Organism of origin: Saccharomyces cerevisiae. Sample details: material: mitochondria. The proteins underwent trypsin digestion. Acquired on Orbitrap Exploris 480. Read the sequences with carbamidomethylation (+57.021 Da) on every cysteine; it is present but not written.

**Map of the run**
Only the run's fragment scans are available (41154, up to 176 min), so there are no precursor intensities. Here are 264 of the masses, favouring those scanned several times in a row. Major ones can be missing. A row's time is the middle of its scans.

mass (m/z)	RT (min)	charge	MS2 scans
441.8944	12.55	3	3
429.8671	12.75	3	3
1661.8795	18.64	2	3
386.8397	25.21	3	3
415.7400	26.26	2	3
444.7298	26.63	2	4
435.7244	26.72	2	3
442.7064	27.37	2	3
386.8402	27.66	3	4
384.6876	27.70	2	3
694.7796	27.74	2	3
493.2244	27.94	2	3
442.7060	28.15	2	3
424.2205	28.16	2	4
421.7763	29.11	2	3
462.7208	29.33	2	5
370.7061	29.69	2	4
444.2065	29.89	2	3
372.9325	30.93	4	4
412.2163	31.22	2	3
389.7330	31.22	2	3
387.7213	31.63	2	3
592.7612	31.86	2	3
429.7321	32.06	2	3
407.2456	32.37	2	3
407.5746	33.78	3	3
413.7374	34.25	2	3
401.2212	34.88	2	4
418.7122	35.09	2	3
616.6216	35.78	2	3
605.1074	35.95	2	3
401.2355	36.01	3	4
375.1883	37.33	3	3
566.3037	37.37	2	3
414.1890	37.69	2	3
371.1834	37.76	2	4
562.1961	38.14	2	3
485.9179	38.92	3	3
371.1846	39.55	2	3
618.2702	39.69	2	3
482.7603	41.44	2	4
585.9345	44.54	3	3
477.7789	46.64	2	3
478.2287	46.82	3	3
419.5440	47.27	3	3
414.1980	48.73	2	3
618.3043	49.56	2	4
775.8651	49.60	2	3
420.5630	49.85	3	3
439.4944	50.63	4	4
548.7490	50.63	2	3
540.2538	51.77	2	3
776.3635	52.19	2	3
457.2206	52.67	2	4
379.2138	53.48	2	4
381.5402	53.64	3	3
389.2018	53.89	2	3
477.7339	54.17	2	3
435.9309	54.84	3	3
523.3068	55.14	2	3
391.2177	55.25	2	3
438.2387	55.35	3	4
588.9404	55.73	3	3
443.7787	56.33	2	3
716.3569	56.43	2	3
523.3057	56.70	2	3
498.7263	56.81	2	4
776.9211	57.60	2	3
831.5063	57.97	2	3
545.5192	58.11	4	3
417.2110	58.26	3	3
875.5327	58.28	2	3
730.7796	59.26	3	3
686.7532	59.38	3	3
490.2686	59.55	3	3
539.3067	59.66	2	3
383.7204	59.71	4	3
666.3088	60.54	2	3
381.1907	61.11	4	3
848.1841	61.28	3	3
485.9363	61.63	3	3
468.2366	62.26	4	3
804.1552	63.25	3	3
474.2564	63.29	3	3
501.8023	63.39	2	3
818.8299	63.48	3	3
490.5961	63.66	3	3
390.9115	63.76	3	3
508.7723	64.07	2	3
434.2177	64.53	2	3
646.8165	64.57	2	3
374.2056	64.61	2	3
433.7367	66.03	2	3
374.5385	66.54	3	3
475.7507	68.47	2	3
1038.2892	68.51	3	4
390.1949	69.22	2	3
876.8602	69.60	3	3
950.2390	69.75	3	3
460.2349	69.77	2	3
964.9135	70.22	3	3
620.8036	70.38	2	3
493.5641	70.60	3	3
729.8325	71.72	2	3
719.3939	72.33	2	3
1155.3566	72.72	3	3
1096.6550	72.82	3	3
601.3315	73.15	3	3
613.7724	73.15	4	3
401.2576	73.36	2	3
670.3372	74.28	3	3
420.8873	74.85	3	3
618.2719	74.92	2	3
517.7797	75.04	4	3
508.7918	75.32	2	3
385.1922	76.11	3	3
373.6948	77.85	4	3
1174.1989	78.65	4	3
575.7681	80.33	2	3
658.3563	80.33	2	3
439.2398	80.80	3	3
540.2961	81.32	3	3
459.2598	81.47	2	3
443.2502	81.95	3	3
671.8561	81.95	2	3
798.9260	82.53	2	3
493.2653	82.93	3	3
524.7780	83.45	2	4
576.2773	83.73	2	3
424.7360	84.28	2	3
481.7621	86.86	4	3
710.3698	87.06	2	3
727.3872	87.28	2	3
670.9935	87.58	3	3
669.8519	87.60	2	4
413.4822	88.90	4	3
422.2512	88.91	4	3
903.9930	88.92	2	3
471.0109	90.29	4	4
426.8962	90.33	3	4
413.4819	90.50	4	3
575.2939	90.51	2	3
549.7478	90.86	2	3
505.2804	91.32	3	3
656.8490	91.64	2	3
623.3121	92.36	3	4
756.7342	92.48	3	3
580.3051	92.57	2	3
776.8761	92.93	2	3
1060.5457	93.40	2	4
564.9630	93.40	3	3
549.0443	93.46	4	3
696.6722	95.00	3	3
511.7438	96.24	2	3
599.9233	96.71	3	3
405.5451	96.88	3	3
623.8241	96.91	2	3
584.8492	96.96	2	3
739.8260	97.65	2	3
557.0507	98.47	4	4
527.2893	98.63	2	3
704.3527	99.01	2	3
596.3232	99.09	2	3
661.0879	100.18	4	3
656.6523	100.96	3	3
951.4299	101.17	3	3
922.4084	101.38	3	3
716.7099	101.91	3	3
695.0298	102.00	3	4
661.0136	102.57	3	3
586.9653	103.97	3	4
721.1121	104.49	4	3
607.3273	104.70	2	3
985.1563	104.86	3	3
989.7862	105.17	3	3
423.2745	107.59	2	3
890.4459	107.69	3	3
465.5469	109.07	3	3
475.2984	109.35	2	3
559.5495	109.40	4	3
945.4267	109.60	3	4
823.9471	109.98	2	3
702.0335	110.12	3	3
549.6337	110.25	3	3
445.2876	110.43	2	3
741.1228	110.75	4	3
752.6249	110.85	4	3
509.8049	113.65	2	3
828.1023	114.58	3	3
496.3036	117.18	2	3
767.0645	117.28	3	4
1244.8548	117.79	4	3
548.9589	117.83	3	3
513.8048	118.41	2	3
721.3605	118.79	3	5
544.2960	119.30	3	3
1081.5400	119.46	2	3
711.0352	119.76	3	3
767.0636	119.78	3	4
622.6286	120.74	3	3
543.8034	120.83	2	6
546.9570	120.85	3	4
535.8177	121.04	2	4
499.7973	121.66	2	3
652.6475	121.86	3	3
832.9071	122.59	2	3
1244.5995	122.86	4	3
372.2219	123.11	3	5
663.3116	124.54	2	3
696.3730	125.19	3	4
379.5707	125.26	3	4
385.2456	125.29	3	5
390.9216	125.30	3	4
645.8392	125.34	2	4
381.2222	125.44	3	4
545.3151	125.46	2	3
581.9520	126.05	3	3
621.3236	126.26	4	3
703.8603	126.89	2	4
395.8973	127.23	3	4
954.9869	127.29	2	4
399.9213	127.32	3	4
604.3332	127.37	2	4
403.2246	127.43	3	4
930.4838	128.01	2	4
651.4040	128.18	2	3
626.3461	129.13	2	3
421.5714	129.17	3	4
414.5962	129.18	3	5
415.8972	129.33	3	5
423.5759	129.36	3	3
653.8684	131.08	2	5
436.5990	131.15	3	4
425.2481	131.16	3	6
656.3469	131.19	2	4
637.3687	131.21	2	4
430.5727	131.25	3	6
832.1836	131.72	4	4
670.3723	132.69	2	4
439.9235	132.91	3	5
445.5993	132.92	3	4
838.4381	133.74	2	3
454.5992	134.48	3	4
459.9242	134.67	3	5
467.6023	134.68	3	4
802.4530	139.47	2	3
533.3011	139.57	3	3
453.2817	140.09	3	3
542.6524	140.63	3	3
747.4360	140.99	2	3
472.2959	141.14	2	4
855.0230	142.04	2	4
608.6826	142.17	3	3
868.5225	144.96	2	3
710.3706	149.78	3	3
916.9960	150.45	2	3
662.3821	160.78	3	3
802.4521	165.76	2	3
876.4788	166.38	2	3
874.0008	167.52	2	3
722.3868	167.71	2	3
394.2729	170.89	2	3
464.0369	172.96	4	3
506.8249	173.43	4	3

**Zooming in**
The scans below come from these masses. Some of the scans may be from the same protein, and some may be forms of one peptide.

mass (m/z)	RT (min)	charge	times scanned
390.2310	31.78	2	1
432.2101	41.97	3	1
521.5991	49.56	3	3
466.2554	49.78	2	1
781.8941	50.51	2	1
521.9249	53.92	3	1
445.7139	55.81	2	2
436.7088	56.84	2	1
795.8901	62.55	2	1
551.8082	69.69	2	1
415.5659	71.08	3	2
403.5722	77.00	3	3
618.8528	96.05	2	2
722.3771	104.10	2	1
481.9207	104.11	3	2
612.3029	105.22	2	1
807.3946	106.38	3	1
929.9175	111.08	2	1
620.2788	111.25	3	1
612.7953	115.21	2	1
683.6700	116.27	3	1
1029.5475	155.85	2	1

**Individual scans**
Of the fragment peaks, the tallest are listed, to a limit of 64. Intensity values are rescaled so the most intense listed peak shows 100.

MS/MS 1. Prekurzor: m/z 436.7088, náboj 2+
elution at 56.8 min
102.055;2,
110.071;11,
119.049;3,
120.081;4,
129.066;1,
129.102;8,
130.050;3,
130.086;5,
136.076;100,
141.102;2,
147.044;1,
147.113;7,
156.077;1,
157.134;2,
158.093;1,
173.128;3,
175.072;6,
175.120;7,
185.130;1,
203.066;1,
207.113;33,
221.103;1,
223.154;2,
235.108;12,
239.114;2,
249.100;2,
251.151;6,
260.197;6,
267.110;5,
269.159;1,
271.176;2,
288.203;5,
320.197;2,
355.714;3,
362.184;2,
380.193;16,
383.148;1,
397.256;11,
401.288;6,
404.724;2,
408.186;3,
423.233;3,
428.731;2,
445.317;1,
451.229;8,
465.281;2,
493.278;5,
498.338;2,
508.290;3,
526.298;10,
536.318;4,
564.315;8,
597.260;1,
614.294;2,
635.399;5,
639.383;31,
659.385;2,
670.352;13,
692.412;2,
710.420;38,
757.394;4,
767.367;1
Best match: DSDGD(-18.01)ILR
Certainty: 20%
Other contenders: DSD(-18.01)GDILR (confidence 20%)
Same sequence; the site is what is uncertain.
Protein: Large ribosomal subunit protein mL43 (MRPL51, Q06090), if the peptide is right
Fragment annotation under the best match: 158.093: y1-17, 175.072: a2, 175.120: y1, 203.066: b2, 269.159: y5-18^2+, 271.176: y2-17, 288.203: y2, 401.288: y3, 670.352: y6

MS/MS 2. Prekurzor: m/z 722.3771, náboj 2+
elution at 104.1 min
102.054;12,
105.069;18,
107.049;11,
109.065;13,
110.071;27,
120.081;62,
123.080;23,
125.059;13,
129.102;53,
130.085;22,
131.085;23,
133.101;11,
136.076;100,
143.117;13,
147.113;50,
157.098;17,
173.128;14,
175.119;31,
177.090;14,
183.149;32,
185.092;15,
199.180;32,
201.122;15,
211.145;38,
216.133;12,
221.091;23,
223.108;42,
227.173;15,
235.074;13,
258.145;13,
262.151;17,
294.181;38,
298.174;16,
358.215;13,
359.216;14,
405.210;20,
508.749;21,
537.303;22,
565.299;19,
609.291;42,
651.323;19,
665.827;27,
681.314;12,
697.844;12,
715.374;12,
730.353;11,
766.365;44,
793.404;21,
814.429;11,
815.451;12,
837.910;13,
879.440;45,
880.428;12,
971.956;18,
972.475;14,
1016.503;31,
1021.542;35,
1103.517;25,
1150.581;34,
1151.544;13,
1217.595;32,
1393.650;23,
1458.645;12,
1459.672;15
Best match: LLNSHIDLDEFK
Certainty: 99%
Protein: Heme A synthase COX15 (COX15, P40086)
Fragment annotation: 102.054: imm. E, 110.071: imm. H, 120.081: imm. F, 129.102: y1-18, 130.085: y1-17, 147.113: y1, 199.180: a2, 227.173: b2, 294.181: y2, 405.210: y3-18, 508.749: y8^2+, 565.299: b5, 609.291: y10^2+, 651.323: y5, 665.827: y11^2+, 766.365: y6, 793.404: b7, 879.440: y7, 1016.503: y8, 1021.542: b9, 1103.517: y9, 1150.581: b10, 1217.595: y10

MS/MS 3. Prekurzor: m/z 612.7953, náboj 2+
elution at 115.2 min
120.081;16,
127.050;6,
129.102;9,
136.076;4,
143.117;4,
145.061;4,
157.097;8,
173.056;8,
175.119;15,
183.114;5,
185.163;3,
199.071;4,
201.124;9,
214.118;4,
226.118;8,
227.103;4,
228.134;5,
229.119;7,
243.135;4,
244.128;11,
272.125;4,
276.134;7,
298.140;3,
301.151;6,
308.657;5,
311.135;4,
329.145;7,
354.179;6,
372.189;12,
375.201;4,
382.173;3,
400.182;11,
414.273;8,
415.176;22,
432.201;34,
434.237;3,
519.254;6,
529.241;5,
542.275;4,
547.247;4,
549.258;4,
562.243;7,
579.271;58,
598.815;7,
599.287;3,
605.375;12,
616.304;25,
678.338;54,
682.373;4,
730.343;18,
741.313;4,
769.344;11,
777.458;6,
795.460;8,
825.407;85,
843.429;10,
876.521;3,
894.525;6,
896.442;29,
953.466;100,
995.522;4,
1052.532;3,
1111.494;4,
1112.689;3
Best match: N(+0.98)GVGAFVFPCR
Certainty: 99%
Protein: Large ribosomal subunit protein mL43 (MRPL51, Q06090)
Fragment annotation: 120.081: imm. F, 129.102: int(GV-28), 145.061: a2, 157.097: int(GV), 173.056: b2, 175.119: y1, 214.118: int(GVG), 228.134: int(VGA), 244.128: a3, 272.125: b3, 276.134: int(GAF), 301.151: a4, 311.135: b4-18, 329.145: b4, 372.189: a5, 375.201: int(VGAF), 382.173: b5-18, 400.182: b5, 415.176: y3-17, 432.201: y3, 519.254: a6, 529.241: b6-18, 547.247: b6, 562.243: y4-17, 579.271: y4, 678.338: y5, 825.407: y6, 896.442: y7, 953.466: y8, 1052.532: y9

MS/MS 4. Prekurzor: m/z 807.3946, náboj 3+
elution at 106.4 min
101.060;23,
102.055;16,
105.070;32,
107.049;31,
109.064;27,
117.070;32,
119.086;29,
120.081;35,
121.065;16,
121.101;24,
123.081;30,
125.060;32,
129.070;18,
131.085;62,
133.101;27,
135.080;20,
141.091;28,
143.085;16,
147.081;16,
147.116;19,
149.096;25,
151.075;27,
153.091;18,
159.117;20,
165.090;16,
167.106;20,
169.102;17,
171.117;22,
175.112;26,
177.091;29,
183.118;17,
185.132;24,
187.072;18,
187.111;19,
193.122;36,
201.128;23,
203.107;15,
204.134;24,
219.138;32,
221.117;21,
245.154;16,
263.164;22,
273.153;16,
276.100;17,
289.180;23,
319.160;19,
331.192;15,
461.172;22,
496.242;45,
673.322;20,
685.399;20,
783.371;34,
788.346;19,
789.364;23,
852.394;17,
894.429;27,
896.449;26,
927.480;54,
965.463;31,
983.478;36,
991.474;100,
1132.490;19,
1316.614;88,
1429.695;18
Best match: no confident match

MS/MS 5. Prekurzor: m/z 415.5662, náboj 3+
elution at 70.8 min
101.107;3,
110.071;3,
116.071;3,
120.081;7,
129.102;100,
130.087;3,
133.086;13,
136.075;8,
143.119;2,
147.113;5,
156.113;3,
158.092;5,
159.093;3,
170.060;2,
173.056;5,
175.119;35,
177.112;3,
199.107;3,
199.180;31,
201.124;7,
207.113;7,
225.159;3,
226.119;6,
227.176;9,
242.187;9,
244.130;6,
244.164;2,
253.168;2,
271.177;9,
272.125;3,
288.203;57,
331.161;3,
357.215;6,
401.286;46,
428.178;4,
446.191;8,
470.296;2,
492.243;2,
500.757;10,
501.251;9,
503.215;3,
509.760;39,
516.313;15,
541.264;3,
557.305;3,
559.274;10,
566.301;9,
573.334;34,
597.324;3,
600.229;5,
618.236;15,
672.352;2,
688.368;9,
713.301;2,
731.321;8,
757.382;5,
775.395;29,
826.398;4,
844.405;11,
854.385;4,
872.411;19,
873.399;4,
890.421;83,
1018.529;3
Best match: LLKDSDGDILR
Certainty: 99%
Protein: Large ribosomal subunit protein mL43 (MRPL51, Q06090)
Fragment annotation: 101.107: imm. K, 158.092: y1-17, 173.056: int(DG), 175.119: y1, 199.180: a2, 227.176: b2, 242.187: int(LK), 244.130: int(KD), 271.177: y2-17, 288.203: y2, 331.161: int(KDS), 357.215: int(LKD), 401.286: y3, 446.191: int(KDSD), 470.296: b4, 500.757: y9-18^2+, 501.251: y9-17^2+, 509.760: y9^2+, 516.313: y4, 566.301: y10^2+, 573.334: y5, 672.352: b6, 688.368: y6, 757.382: y7-18, 775.395: y7, 826.398: b8-18, 844.405: b8, 872.411: y8-18, 873.399: y8-17, 890.421: y8

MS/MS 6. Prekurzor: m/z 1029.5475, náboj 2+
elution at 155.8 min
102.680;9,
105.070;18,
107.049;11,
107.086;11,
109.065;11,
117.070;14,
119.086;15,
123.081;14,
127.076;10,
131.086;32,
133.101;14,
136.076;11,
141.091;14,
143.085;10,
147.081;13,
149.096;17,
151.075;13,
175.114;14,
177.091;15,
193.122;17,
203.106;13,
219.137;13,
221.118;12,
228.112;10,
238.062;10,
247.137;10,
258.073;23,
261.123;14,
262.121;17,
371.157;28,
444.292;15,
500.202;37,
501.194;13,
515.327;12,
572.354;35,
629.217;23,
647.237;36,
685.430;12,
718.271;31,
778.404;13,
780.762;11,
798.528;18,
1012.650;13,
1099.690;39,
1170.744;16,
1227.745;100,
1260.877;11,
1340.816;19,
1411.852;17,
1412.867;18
Best match: (+27.99)-DGGLEM(+15.99)ALGASTLLLGAGVIR
Certainty: 90%
Protein: TMEM14 protein homolog YJR085C (YJR085C, P47131)
Fragment annotation: 258.073: b3, 371.157: b4, 444.292: y4, 500.202: b5, 515.327: y5, 572.354: y6, 629.217: b6-18, 647.237: b6, 685.430: y7, 718.271: b7, 798.528: y8, 1012.650: y10, 1099.690: y11, 1227.745: y13, 1340.816: y14, 1411.852: y15, 1412.867: y15 M+1

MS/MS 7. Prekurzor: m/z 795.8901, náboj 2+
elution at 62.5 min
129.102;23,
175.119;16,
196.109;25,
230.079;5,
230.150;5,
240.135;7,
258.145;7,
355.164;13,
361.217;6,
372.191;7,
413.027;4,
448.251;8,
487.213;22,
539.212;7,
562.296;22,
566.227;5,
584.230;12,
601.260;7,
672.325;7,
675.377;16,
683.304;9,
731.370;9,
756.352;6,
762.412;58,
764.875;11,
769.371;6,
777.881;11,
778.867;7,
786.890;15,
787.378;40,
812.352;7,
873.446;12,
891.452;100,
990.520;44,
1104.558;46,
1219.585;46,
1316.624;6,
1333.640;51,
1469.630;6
Best match: (+27.99)-TKNDNVESLNSSVR
Certainty: 85%
Protein: Large ribosomal subunit protein mL43 (MRPL51, Q06090)
Fragment annotation: 175.119: y1, 230.079: int(ND), 230.150: a2, 240.135: b2-18, 258.145: b2, 355.164: b3-17, 361.217: y3, 372.191: b3, 448.251: y4, 487.213: b4, 562.296: y5, 584.230: b5-17, 601.260: b5, 675.377: y6, 683.304: b6-17, 731.370: y13^2+, 762.412: y7, 786.890: prec-18^2+, 787.378: prec-17^2+, 812.352: b7-17, 873.446: y8-18, 891.452: y8, 990.520: y9, 1104.558: y10, 1219.585: y11, 1316.624: y12-17, 1333.640: y12

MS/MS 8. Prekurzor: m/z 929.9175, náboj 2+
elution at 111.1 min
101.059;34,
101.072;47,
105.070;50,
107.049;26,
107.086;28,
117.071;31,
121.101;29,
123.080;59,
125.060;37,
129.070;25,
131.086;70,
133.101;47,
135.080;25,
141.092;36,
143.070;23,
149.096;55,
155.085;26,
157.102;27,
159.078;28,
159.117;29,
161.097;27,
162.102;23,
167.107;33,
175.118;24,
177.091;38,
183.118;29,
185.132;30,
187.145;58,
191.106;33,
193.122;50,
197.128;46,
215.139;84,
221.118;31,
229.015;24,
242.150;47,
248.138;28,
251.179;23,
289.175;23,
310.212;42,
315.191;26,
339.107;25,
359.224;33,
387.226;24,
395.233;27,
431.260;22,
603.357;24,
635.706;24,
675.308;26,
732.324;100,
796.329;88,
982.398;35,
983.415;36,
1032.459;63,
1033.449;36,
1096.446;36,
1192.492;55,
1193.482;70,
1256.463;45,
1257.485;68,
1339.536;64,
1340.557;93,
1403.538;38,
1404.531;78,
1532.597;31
Best match: ITLQFCNWGGSSEGM(+15.99)R
Certainty: 90%
Protein: Large ribosomal subunit protein mL43 (MRPL51, Q06090)
Fragment annotation: 101.072: imm. Q, 175.118: y1, 187.145: a2, 197.128: b2-18, 215.139: b2, 310.212: b3-18, 603.357: b5, 732.324: y8-64, 796.329: y8, 982.398: y9, 1096.446: y10, 1256.463: y11, 1339.536: y12-64, 1403.538: y12

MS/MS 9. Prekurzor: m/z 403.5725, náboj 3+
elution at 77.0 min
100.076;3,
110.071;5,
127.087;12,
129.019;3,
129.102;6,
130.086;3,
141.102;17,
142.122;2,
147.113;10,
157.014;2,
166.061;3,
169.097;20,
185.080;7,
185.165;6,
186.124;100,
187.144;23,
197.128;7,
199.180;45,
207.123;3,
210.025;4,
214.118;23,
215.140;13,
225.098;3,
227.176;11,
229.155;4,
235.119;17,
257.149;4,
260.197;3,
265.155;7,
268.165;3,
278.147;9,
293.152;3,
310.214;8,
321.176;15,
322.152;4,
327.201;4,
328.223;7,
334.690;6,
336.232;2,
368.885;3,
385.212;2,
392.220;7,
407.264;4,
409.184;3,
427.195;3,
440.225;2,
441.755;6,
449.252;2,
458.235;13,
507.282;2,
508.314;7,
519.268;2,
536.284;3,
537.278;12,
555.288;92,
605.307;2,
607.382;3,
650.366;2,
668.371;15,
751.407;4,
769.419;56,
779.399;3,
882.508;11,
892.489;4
Best match: NVIITLPHSSK
Certainty: 99%
Protein: Heme A synthase COX15 (COX15, P40086)
Fragment annotation: 110.071: imm. H, 129.102: y1-18, 130.086: y1-17, 147.113: y1, 186.124: a2, 187.144: int(IT-28), 197.128: int(IT-18), 199.180: int(II-28), 207.123: int(PH-28), 214.118: b2, 215.140: int(IT), 225.098: int(HS), 227.176: int(II), 235.119: int(PH), 278.147: y5^2+, 310.214: int(IIT-18), 321.176: y3, 322.152: int(PHS), 327.201: b3, 328.223: int(IIT), 334.690: y6^2+, 385.212: y7^2+, 409.184: int(PHSS), 440.225: y4-18, 441.755: y8^2+, 449.252: int(TLPH), 458.235: y4, 537.278: y5-18, 555.288: y5, 650.366: y6-18, 668.371: y6, 751.407: y7-18, 769.419: y7, 882.508: y8

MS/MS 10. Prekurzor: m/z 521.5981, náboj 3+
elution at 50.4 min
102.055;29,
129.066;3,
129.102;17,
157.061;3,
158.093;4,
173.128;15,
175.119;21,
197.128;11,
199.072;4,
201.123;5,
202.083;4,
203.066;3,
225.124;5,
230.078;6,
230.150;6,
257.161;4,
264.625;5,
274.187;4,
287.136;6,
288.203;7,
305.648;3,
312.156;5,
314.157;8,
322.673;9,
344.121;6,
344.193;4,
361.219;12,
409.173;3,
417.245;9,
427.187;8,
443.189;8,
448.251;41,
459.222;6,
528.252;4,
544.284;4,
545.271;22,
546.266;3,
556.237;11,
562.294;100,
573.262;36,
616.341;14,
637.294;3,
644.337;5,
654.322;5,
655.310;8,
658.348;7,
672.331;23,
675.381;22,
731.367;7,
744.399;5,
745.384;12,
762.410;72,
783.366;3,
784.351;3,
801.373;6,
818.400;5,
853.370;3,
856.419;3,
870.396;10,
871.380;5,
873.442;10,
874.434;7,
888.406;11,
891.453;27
Relative to scan 7, this peptide measures about 27.99 Da lighter. Recurring here: scan 7's y1, y3, y4, y5, y6, y7, y8 and y13^2+. Moved by the same mass: that scan's b2 to 230.150, b3 to 344.193, b4 to 459.222, b5 to 573.262.
Best match: TKNDNVESLNSSVR
Certainty: 99%
Protein: Large ribosomal subunit protein mL43 (MRPL51, Q06090)
Fragment annotation: 102.055: imm. E, 158.093: y1-17, 173.128: int(SL-28), 175.119: y1, 201.123: int(SL), 202.083: int(NS), 230.078: int(ND), 230.150: b2, 257.161: y2-17, 274.187: y2, 287.136: b5^2+, 344.121: int(NDN), 344.193: b3, 361.219: y3, 443.189: int(NDNV), 448.251: y4, 459.222: b4, 544.284: y5-18, 545.271: y5-17, 556.237: b5-17, 562.294: y5, 573.262: b5, 644.337: a6, 654.322: b6-18, 655.310: b6-17, 658.348: y6-17, 672.331: b6, 675.381: y6, 731.367: y13^2+, 744.399: y7-18, 745.384: y7-17, 762.410: y7, 783.366: b7-18, 784.351: b7-17, 801.373: b7, 870.396: b8-18, 871.380: b8-17, 873.442: y8-18, 874.434: y8-17, 888.406: b8, 891.453: y8

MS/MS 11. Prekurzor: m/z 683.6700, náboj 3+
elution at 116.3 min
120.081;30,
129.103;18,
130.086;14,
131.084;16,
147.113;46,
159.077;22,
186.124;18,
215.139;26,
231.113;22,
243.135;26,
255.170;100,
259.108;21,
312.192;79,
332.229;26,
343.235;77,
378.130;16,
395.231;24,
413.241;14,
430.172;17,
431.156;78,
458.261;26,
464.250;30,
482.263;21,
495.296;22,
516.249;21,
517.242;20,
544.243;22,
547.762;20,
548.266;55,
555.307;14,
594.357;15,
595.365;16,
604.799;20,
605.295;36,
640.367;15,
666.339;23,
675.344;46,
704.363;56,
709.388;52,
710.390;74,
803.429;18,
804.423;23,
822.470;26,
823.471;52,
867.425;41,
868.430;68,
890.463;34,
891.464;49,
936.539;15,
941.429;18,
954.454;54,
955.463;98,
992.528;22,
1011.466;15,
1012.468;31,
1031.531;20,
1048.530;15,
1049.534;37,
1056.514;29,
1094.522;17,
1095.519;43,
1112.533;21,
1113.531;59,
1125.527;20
Best match: not identified

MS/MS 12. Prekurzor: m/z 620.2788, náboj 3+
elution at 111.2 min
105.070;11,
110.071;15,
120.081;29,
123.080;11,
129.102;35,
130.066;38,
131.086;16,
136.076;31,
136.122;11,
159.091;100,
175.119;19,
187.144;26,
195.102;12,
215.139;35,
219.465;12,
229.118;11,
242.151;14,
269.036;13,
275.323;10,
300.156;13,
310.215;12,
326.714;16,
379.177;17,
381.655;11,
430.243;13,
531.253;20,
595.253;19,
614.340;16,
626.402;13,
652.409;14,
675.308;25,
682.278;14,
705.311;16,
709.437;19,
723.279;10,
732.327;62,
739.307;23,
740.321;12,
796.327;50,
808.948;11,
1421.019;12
The same neutral mass as scan 8, in a different charge state and at about the same time. The peaks in common include that scan's b2, y1 and y8.
Best match: ITLQFCNWGGSSEGM(+15.99)R
Certainty: 90%
Protein: Large ribosomal subunit protein mL43 (MRPL51, Q06090)
Fragment annotation: 120.081: imm. F, 159.091: imm. W, 175.119: y1, 187.144: a2, 215.139: b2, 310.215: b3-18, 379.177: y3, 531.253: y5-64, 595.253: y5, 675.308: y7-64, 682.278: y6, 732.327: y8-64, 739.307: y7, 796.327: y8

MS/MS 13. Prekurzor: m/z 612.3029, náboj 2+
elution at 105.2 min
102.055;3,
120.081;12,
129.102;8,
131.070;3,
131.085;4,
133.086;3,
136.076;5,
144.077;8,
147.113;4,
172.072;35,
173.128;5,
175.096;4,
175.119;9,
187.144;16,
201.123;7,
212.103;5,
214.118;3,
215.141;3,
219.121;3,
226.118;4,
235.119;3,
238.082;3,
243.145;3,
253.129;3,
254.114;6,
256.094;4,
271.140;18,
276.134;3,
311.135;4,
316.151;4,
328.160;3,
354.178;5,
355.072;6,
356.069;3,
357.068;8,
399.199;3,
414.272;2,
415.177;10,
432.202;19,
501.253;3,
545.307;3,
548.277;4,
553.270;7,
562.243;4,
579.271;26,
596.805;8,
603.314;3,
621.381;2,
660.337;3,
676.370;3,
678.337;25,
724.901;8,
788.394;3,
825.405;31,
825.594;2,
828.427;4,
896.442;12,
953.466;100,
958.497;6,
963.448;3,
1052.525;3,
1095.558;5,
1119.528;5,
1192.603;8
Relative to scan 3, the neutral mass is about 0.98 Da lighter. Shared peaks include that scan's y1, y3, y4, y5, y6, y7, y8 and y9. Shifted by that mass: that scan's b2 to 172.072, b3 to 271.140, b4 to 328.160, b5 to 399.199.
Best match: NGVGAFVFPCR
Certainty: 99%
Protein: Large ribosomal subunit protein mL43 (MRPL51, Q06090)
Fragment annotation: 120.081: imm. F, 144.077: a2, 172.072: b2, 175.119: y1, 214.118: int(GVG), 243.145: a3, 253.129: b3-18, 254.114: b3-17, 271.140: b3, 276.134: int(GAF), 311.135: b4-17, 328.160: b4, 399.199: b5, 415.177: y3-17, 432.202: y3, 562.243: y4-17, 579.271: y4, 678.337: y5, 825.405: y6, 896.442: y7, 953.466: y8, 1052.525: y9

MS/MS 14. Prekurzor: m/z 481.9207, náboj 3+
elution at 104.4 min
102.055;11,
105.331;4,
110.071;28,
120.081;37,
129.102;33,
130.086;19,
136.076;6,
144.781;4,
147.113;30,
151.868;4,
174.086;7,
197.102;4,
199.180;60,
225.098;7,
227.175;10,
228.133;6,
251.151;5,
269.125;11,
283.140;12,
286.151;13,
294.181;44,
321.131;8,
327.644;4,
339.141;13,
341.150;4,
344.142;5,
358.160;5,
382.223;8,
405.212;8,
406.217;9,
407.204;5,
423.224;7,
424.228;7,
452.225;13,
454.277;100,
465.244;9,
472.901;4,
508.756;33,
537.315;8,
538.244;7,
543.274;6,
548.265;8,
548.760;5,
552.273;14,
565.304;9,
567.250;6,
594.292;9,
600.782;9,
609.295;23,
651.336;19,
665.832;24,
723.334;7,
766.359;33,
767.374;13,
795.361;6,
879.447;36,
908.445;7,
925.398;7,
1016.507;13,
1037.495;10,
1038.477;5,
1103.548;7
Same neutral mass as scan 2, at another charge and at about the same time. Shared peaks include that scan's y2, y5, y6, y7, y8, y8^2+, y10^2+ and y11^2+.
Best match: LLNSHIDLDEFK
Certainty: 99%
Protein: Heme A synthase COX15 (COX15, P40086)
Fragment annotation: 102.055: imm. E, 110.071: imm. H, 120.081: imm. F, 129.102: y1-18, 130.086: y1-17, 147.113: y1, 197.102: int(SH-28), 199.180: a2, 225.098: int(SH), 227.175: b2, 228.133: int(LN), 251.151: int(HI), 294.181: y2, 321.131: int(NSH-18), 339.141: int(NSH), 344.142: int(DLD), 358.160: int(LDE), 405.212: y3-18, 423.224: y3, 452.225: int(LNSH), 508.756: y8^2+, 537.315: a5, 538.244: y4, 543.274: y9-18^2+, 552.273: y9^2+, 565.304: b5, 600.782: y10-17^2+, 609.295: y10^2+, 651.336: y5, 665.832: y11^2+, 766.359: y6, 879.447: y7, 1016.507: y8, 1103.548: y9

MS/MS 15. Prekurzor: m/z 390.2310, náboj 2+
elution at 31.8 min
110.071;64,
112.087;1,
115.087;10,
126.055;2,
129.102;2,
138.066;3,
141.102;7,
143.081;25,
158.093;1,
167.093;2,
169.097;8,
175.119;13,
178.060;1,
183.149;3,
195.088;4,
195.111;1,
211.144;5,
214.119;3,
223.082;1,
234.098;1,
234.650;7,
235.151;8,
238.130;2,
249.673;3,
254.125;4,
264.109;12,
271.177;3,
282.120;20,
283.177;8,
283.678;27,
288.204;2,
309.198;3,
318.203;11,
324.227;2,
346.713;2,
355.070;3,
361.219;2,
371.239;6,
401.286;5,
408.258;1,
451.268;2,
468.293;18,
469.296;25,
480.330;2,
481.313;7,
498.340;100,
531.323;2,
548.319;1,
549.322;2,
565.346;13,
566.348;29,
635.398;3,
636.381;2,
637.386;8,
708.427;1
Best match: SGHPLLR
Certainty: 99%
Protein: Large ribosomal subunit protein mL43 (MRPL51, Q06090)
Fragment annotation: 110.071: imm. H, 112.087: imm. R-17, 158.093: y1-17, 167.093: int(GH-28), 175.119: y1, 183.149: int(PL-28), 195.088: int(GH), 211.144: int(PL), 249.673: y4^2+, 254.125: a3, 264.109: b3-18, 271.177: y2-17, 282.120: b3, 288.204: y2, 318.203: y5^2+, 324.227: int(PLL), 346.713: y6^2+, 401.286: y3, 480.330: y4-18, 481.313: y4-17, 498.340: y4, 635.398: y5
Looks chimeric with: AAAPPPVR, 2+, precursor 389.73. Ions: 143.081: b2, 214.119: b3, 371.239: y3, 468.293: y4, 565.346: y5, 636.381: y6

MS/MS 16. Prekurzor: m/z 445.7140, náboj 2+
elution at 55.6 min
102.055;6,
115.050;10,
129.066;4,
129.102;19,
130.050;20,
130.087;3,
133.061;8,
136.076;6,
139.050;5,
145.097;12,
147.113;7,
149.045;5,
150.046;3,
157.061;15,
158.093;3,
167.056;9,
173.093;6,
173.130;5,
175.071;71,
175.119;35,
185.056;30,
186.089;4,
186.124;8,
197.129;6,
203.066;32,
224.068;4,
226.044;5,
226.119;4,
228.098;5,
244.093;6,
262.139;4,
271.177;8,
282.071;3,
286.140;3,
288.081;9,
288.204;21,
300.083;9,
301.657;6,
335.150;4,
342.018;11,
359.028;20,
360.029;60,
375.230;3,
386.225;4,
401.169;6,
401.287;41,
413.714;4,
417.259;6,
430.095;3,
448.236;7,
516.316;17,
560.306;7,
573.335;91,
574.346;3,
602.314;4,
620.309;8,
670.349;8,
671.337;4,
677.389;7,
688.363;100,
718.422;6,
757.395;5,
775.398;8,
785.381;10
Against scan 5, the neutral mass is about 354.26 Da lighter. Recurring here: that scan's y1, y2, y3, y4, y5, y6 and y7.
Best match: DSDGDILR
Certainty: 99%
Protein: Large ribosomal subunit protein mL43 (MRPL51, Q06090)
Fragment annotation: 158.093: y1-17, 175.071: a2, 175.119: y1, 185.056: b2-18, 203.066: b2, 271.177: y2-17, 286.140: int(GDI), 288.081: int(DGD), 288.204: y2, 300.083: b3-18, 401.169: int(DGDI), 401.287: y3, 516.316: y4, 573.335: y5, 670.349: y6-18, 671.337: y6-17, 688.363: y6, 775.398: y7

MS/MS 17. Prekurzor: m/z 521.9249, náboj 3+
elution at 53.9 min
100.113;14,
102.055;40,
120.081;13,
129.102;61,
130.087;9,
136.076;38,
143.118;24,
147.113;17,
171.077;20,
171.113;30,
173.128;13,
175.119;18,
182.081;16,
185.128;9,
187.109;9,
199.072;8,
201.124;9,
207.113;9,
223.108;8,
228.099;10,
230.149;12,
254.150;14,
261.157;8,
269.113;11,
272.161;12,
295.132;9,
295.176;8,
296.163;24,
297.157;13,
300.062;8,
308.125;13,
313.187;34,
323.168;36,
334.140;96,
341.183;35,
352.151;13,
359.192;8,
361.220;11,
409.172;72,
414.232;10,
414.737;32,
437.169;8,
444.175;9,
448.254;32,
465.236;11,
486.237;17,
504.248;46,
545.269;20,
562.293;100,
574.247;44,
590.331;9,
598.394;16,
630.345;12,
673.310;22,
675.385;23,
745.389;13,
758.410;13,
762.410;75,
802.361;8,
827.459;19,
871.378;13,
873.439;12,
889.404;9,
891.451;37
Relative to scan 10, this peptide measures about 0.98 Da heavier. The peaks in common include that scan's b2, y1, y3, y4, y5, y6, y7 and y8. Shifted by that mass: scan 10's b5 to 574.247, b6 to 673.310, b7 to 802.361, b8 to 889.404.
Best match: TKN(+0.98)DNVESLNSSVR
Certainty: 50%
Other contenders: TKNDN(+0.98)VESLNSSVR (confidence 45%)
Same sequence; the site is what is uncertain.
Protein: Large ribosomal subunit protein mL43 (MRPL51, Q06090)
Fragment annotation under the best match: 102.055: imm. E, 175.119: y1, 230.149: b2, 361.220: y3, 444.175: int(N(+0.98)DNV), 448.254: y4, 545.269: y5-17, 562.293: y5, 574.247: b5, 673.310: b6, 675.385: y6, 745.389: y7-17, 762.410: y7, 802.361: b7, 871.378: b8-18, 873.439: y8-18, 889.404: b8, 891.451: y8

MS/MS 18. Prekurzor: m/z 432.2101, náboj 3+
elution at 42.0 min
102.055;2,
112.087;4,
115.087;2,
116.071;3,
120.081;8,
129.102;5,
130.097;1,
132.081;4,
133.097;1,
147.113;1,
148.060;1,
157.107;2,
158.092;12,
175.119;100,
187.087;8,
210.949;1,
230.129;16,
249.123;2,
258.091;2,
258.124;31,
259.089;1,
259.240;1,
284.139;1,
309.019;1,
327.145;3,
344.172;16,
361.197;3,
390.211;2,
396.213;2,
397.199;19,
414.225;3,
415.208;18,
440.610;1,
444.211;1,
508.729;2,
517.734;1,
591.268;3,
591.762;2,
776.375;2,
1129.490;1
Best match: no confident match

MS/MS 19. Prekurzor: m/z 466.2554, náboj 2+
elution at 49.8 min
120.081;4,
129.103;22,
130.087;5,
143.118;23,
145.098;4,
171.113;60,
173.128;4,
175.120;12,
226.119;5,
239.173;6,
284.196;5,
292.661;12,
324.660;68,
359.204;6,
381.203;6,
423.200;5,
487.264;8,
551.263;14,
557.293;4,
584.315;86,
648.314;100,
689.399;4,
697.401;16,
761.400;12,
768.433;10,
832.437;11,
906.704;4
Best match: VALPQM(+15.99)TR
Certainty: 99%
Protein: Adrenodoxin homolog, mitochondrial (YAH1, Q12184)
Fragment annotation: 143.118: a2, 171.113: b2, 175.120: y1, 226.119: int(PQ), 284.196: b3, 292.661: y5-64^2+, 324.660: y5^2+, 359.204: y3-64, 381.203: y6^2+, 423.200: y3, 487.264: y4-64, 551.263: y4, 584.315: y5-64, 648.314: y5, 697.401: y6-64, 761.400: y6, 768.433: y7-64, 832.437: y7

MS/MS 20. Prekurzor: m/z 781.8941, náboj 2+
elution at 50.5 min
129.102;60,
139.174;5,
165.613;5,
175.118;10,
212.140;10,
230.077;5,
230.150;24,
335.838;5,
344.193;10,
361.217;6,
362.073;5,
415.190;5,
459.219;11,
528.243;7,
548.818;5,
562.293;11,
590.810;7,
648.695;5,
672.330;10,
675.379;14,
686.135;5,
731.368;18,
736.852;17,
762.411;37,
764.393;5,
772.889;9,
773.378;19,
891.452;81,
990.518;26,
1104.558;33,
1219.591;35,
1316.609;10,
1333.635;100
Same neutral mass as scan 10, in a different charge state and at about the same time. Recurring here: scan 10's b6, y1, y3, y5, y6, y7, y8 and y13^2+.
Best match: TKNDNVESLNSSVR
Certainty: 99%
Protein: Large ribosomal subunit protein mL43 (MRPL51, Q06090)
Fragment annotation: 175.118: y1, 212.140: b2-18, 230.077: int(ND), 230.150: b2, 344.193: b3, 361.217: y3, 459.219: b4, 562.293: y5, 672.330: b6, 675.379: y6, 731.368: y13^2+, 762.411: y7, 772.889: prec-18^2+, 773.378: prec-17^2+, 891.452: y8, 990.518: y9, 1104.558: y10, 1219.591: y11, 1316.609: y12-17, 1333.635: y12

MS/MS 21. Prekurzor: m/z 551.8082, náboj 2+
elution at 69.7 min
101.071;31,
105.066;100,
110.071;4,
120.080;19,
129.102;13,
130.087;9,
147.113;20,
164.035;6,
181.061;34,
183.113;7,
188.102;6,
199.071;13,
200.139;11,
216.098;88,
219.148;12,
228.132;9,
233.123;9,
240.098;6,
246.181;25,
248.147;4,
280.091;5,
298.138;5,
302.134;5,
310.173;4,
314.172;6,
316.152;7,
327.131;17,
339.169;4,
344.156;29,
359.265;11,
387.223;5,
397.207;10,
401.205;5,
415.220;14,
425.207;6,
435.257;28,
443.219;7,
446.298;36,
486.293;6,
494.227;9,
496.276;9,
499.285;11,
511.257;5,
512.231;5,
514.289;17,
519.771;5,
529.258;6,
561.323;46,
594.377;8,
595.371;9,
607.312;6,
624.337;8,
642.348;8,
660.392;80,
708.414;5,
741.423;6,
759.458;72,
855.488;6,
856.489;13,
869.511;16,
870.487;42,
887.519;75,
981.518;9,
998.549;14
Best match: SQQVVDSLVK
Certainty: 99%
Protein: Uncharacterized protein YBL059W (YBL059W, P34224)
Fragment annotation: 101.071: imm. Q, 129.102: y1-18, 130.087: y1-17, 147.113: y1, 188.102: a2, 199.071: b2-17, 200.139: int(QV-28), 216.098: b2, 228.132: int(QV), 246.181: y2, 298.138: int(DSL-18), 302.134: int(VDS), 314.172: int(VVD), 316.152: int(DSL), 327.131: b3-17, 344.156: b3, 359.265: y3, 401.205: int(VVDS), 415.220: int(VDSL), 435.257: y8-18^2+, 446.298: y4, 499.285: y9-18^2+, 561.323: y5, 660.392: y6, 759.458: y7, 869.511: y8-18, 870.487: y8-17, 887.519: y8, 998.549: y9-17

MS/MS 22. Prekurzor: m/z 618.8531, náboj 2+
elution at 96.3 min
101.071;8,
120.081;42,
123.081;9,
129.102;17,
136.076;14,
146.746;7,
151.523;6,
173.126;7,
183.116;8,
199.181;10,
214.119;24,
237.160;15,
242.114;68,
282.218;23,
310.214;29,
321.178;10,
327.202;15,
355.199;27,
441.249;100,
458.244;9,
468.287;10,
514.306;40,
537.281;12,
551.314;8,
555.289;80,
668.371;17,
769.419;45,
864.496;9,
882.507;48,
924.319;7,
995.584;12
Relative to scan 9, the neutral mass is about 28.00 Da heavier. Shared peaks include scan 9's y3, y4, y5, y6, y7 and y8. Shifted by that mass: scan 9's b2 to 242.114, b3 to 355.199.
Best match: (+27.99)-NVIITLPHSSK
Certainty: 85%
Protein: Heme A synthase COX15 (COX15, P40086)
Fragment annotation: 129.102: y1-18, 214.119: a2, 242.114: b2, 321.178: y3, 327.202: a3, 355.199: b3, 458.244: y4, 468.287: b4, 537.281: y5-18, 551.314: b5-18, 555.289: y5, 668.371: y6, 769.419: y7, 864.496: y8-18, 882.507: y8, 995.584: y9

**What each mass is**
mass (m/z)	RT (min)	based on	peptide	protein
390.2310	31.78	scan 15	SGHPLLR	MRPL51
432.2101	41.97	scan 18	unlabelled	-
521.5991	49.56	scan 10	TKNDNVESLNSSVR	MRPL51
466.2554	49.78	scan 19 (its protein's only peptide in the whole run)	VALPQM(+15.99)TR	YAH1 (rests on one peptide)
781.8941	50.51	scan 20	TKNDNVESLNSSVR	MRPL51
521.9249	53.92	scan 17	TKN(+0.98)DNVESLNSSVR (site uncertain)	MRPL51
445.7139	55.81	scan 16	DSDGDILR	MRPL51
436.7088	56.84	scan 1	DSDGD(-18.01)ILR (only a guess)	MRPL51, if the peptide is right
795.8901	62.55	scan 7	(+27.99)-TKNDNVESLNSSVR	MRPL51
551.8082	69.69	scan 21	SQQVVDSLVK	YBL059W
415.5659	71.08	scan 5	LLKDSDGDILR	MRPL51
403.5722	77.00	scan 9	NVIITLPHSSK	COX15
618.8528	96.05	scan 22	(+27.99)-NVIITLPHSSK	COX15
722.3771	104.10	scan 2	LLNSHIDLDEFK	COX15
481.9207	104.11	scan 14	LLNSHIDLDEFK	COX15
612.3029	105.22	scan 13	NGVGAFVFPCR	MRPL51
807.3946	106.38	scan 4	unlabelled	-
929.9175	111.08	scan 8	ITLQFCNWGGSSEGM(+15.99)R	MRPL51
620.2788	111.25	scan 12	ITLQFCNWGGSSEGM(+15.99)R	MRPL51
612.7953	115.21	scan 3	N(+0.98)GVGAFVFPCR	MRPL51
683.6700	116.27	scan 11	unlabelled	-
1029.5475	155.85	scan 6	(+27.99)-DGGLEM(+15.99)ALGASTLLLGAGVIR	YJR085C

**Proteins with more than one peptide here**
- Scans 2, 9, 14 and 22: 2 peptides of Heme A synthase COX15 (COX15, P40086). These scans cover residues 149-160 and 458-468 of its 486 residues.
- Scans 3, 5, 7, 8, 10, 12, 13, 15, 16, 17 and 20: 6 peptides of Large ribosomal subunit protein mL43 (MRPL51, Q06090). These scans cover residues 14-24, 26-41, 67-73, 100-110 and 113-126 of its 140 residues. Scan 1 may belong here too.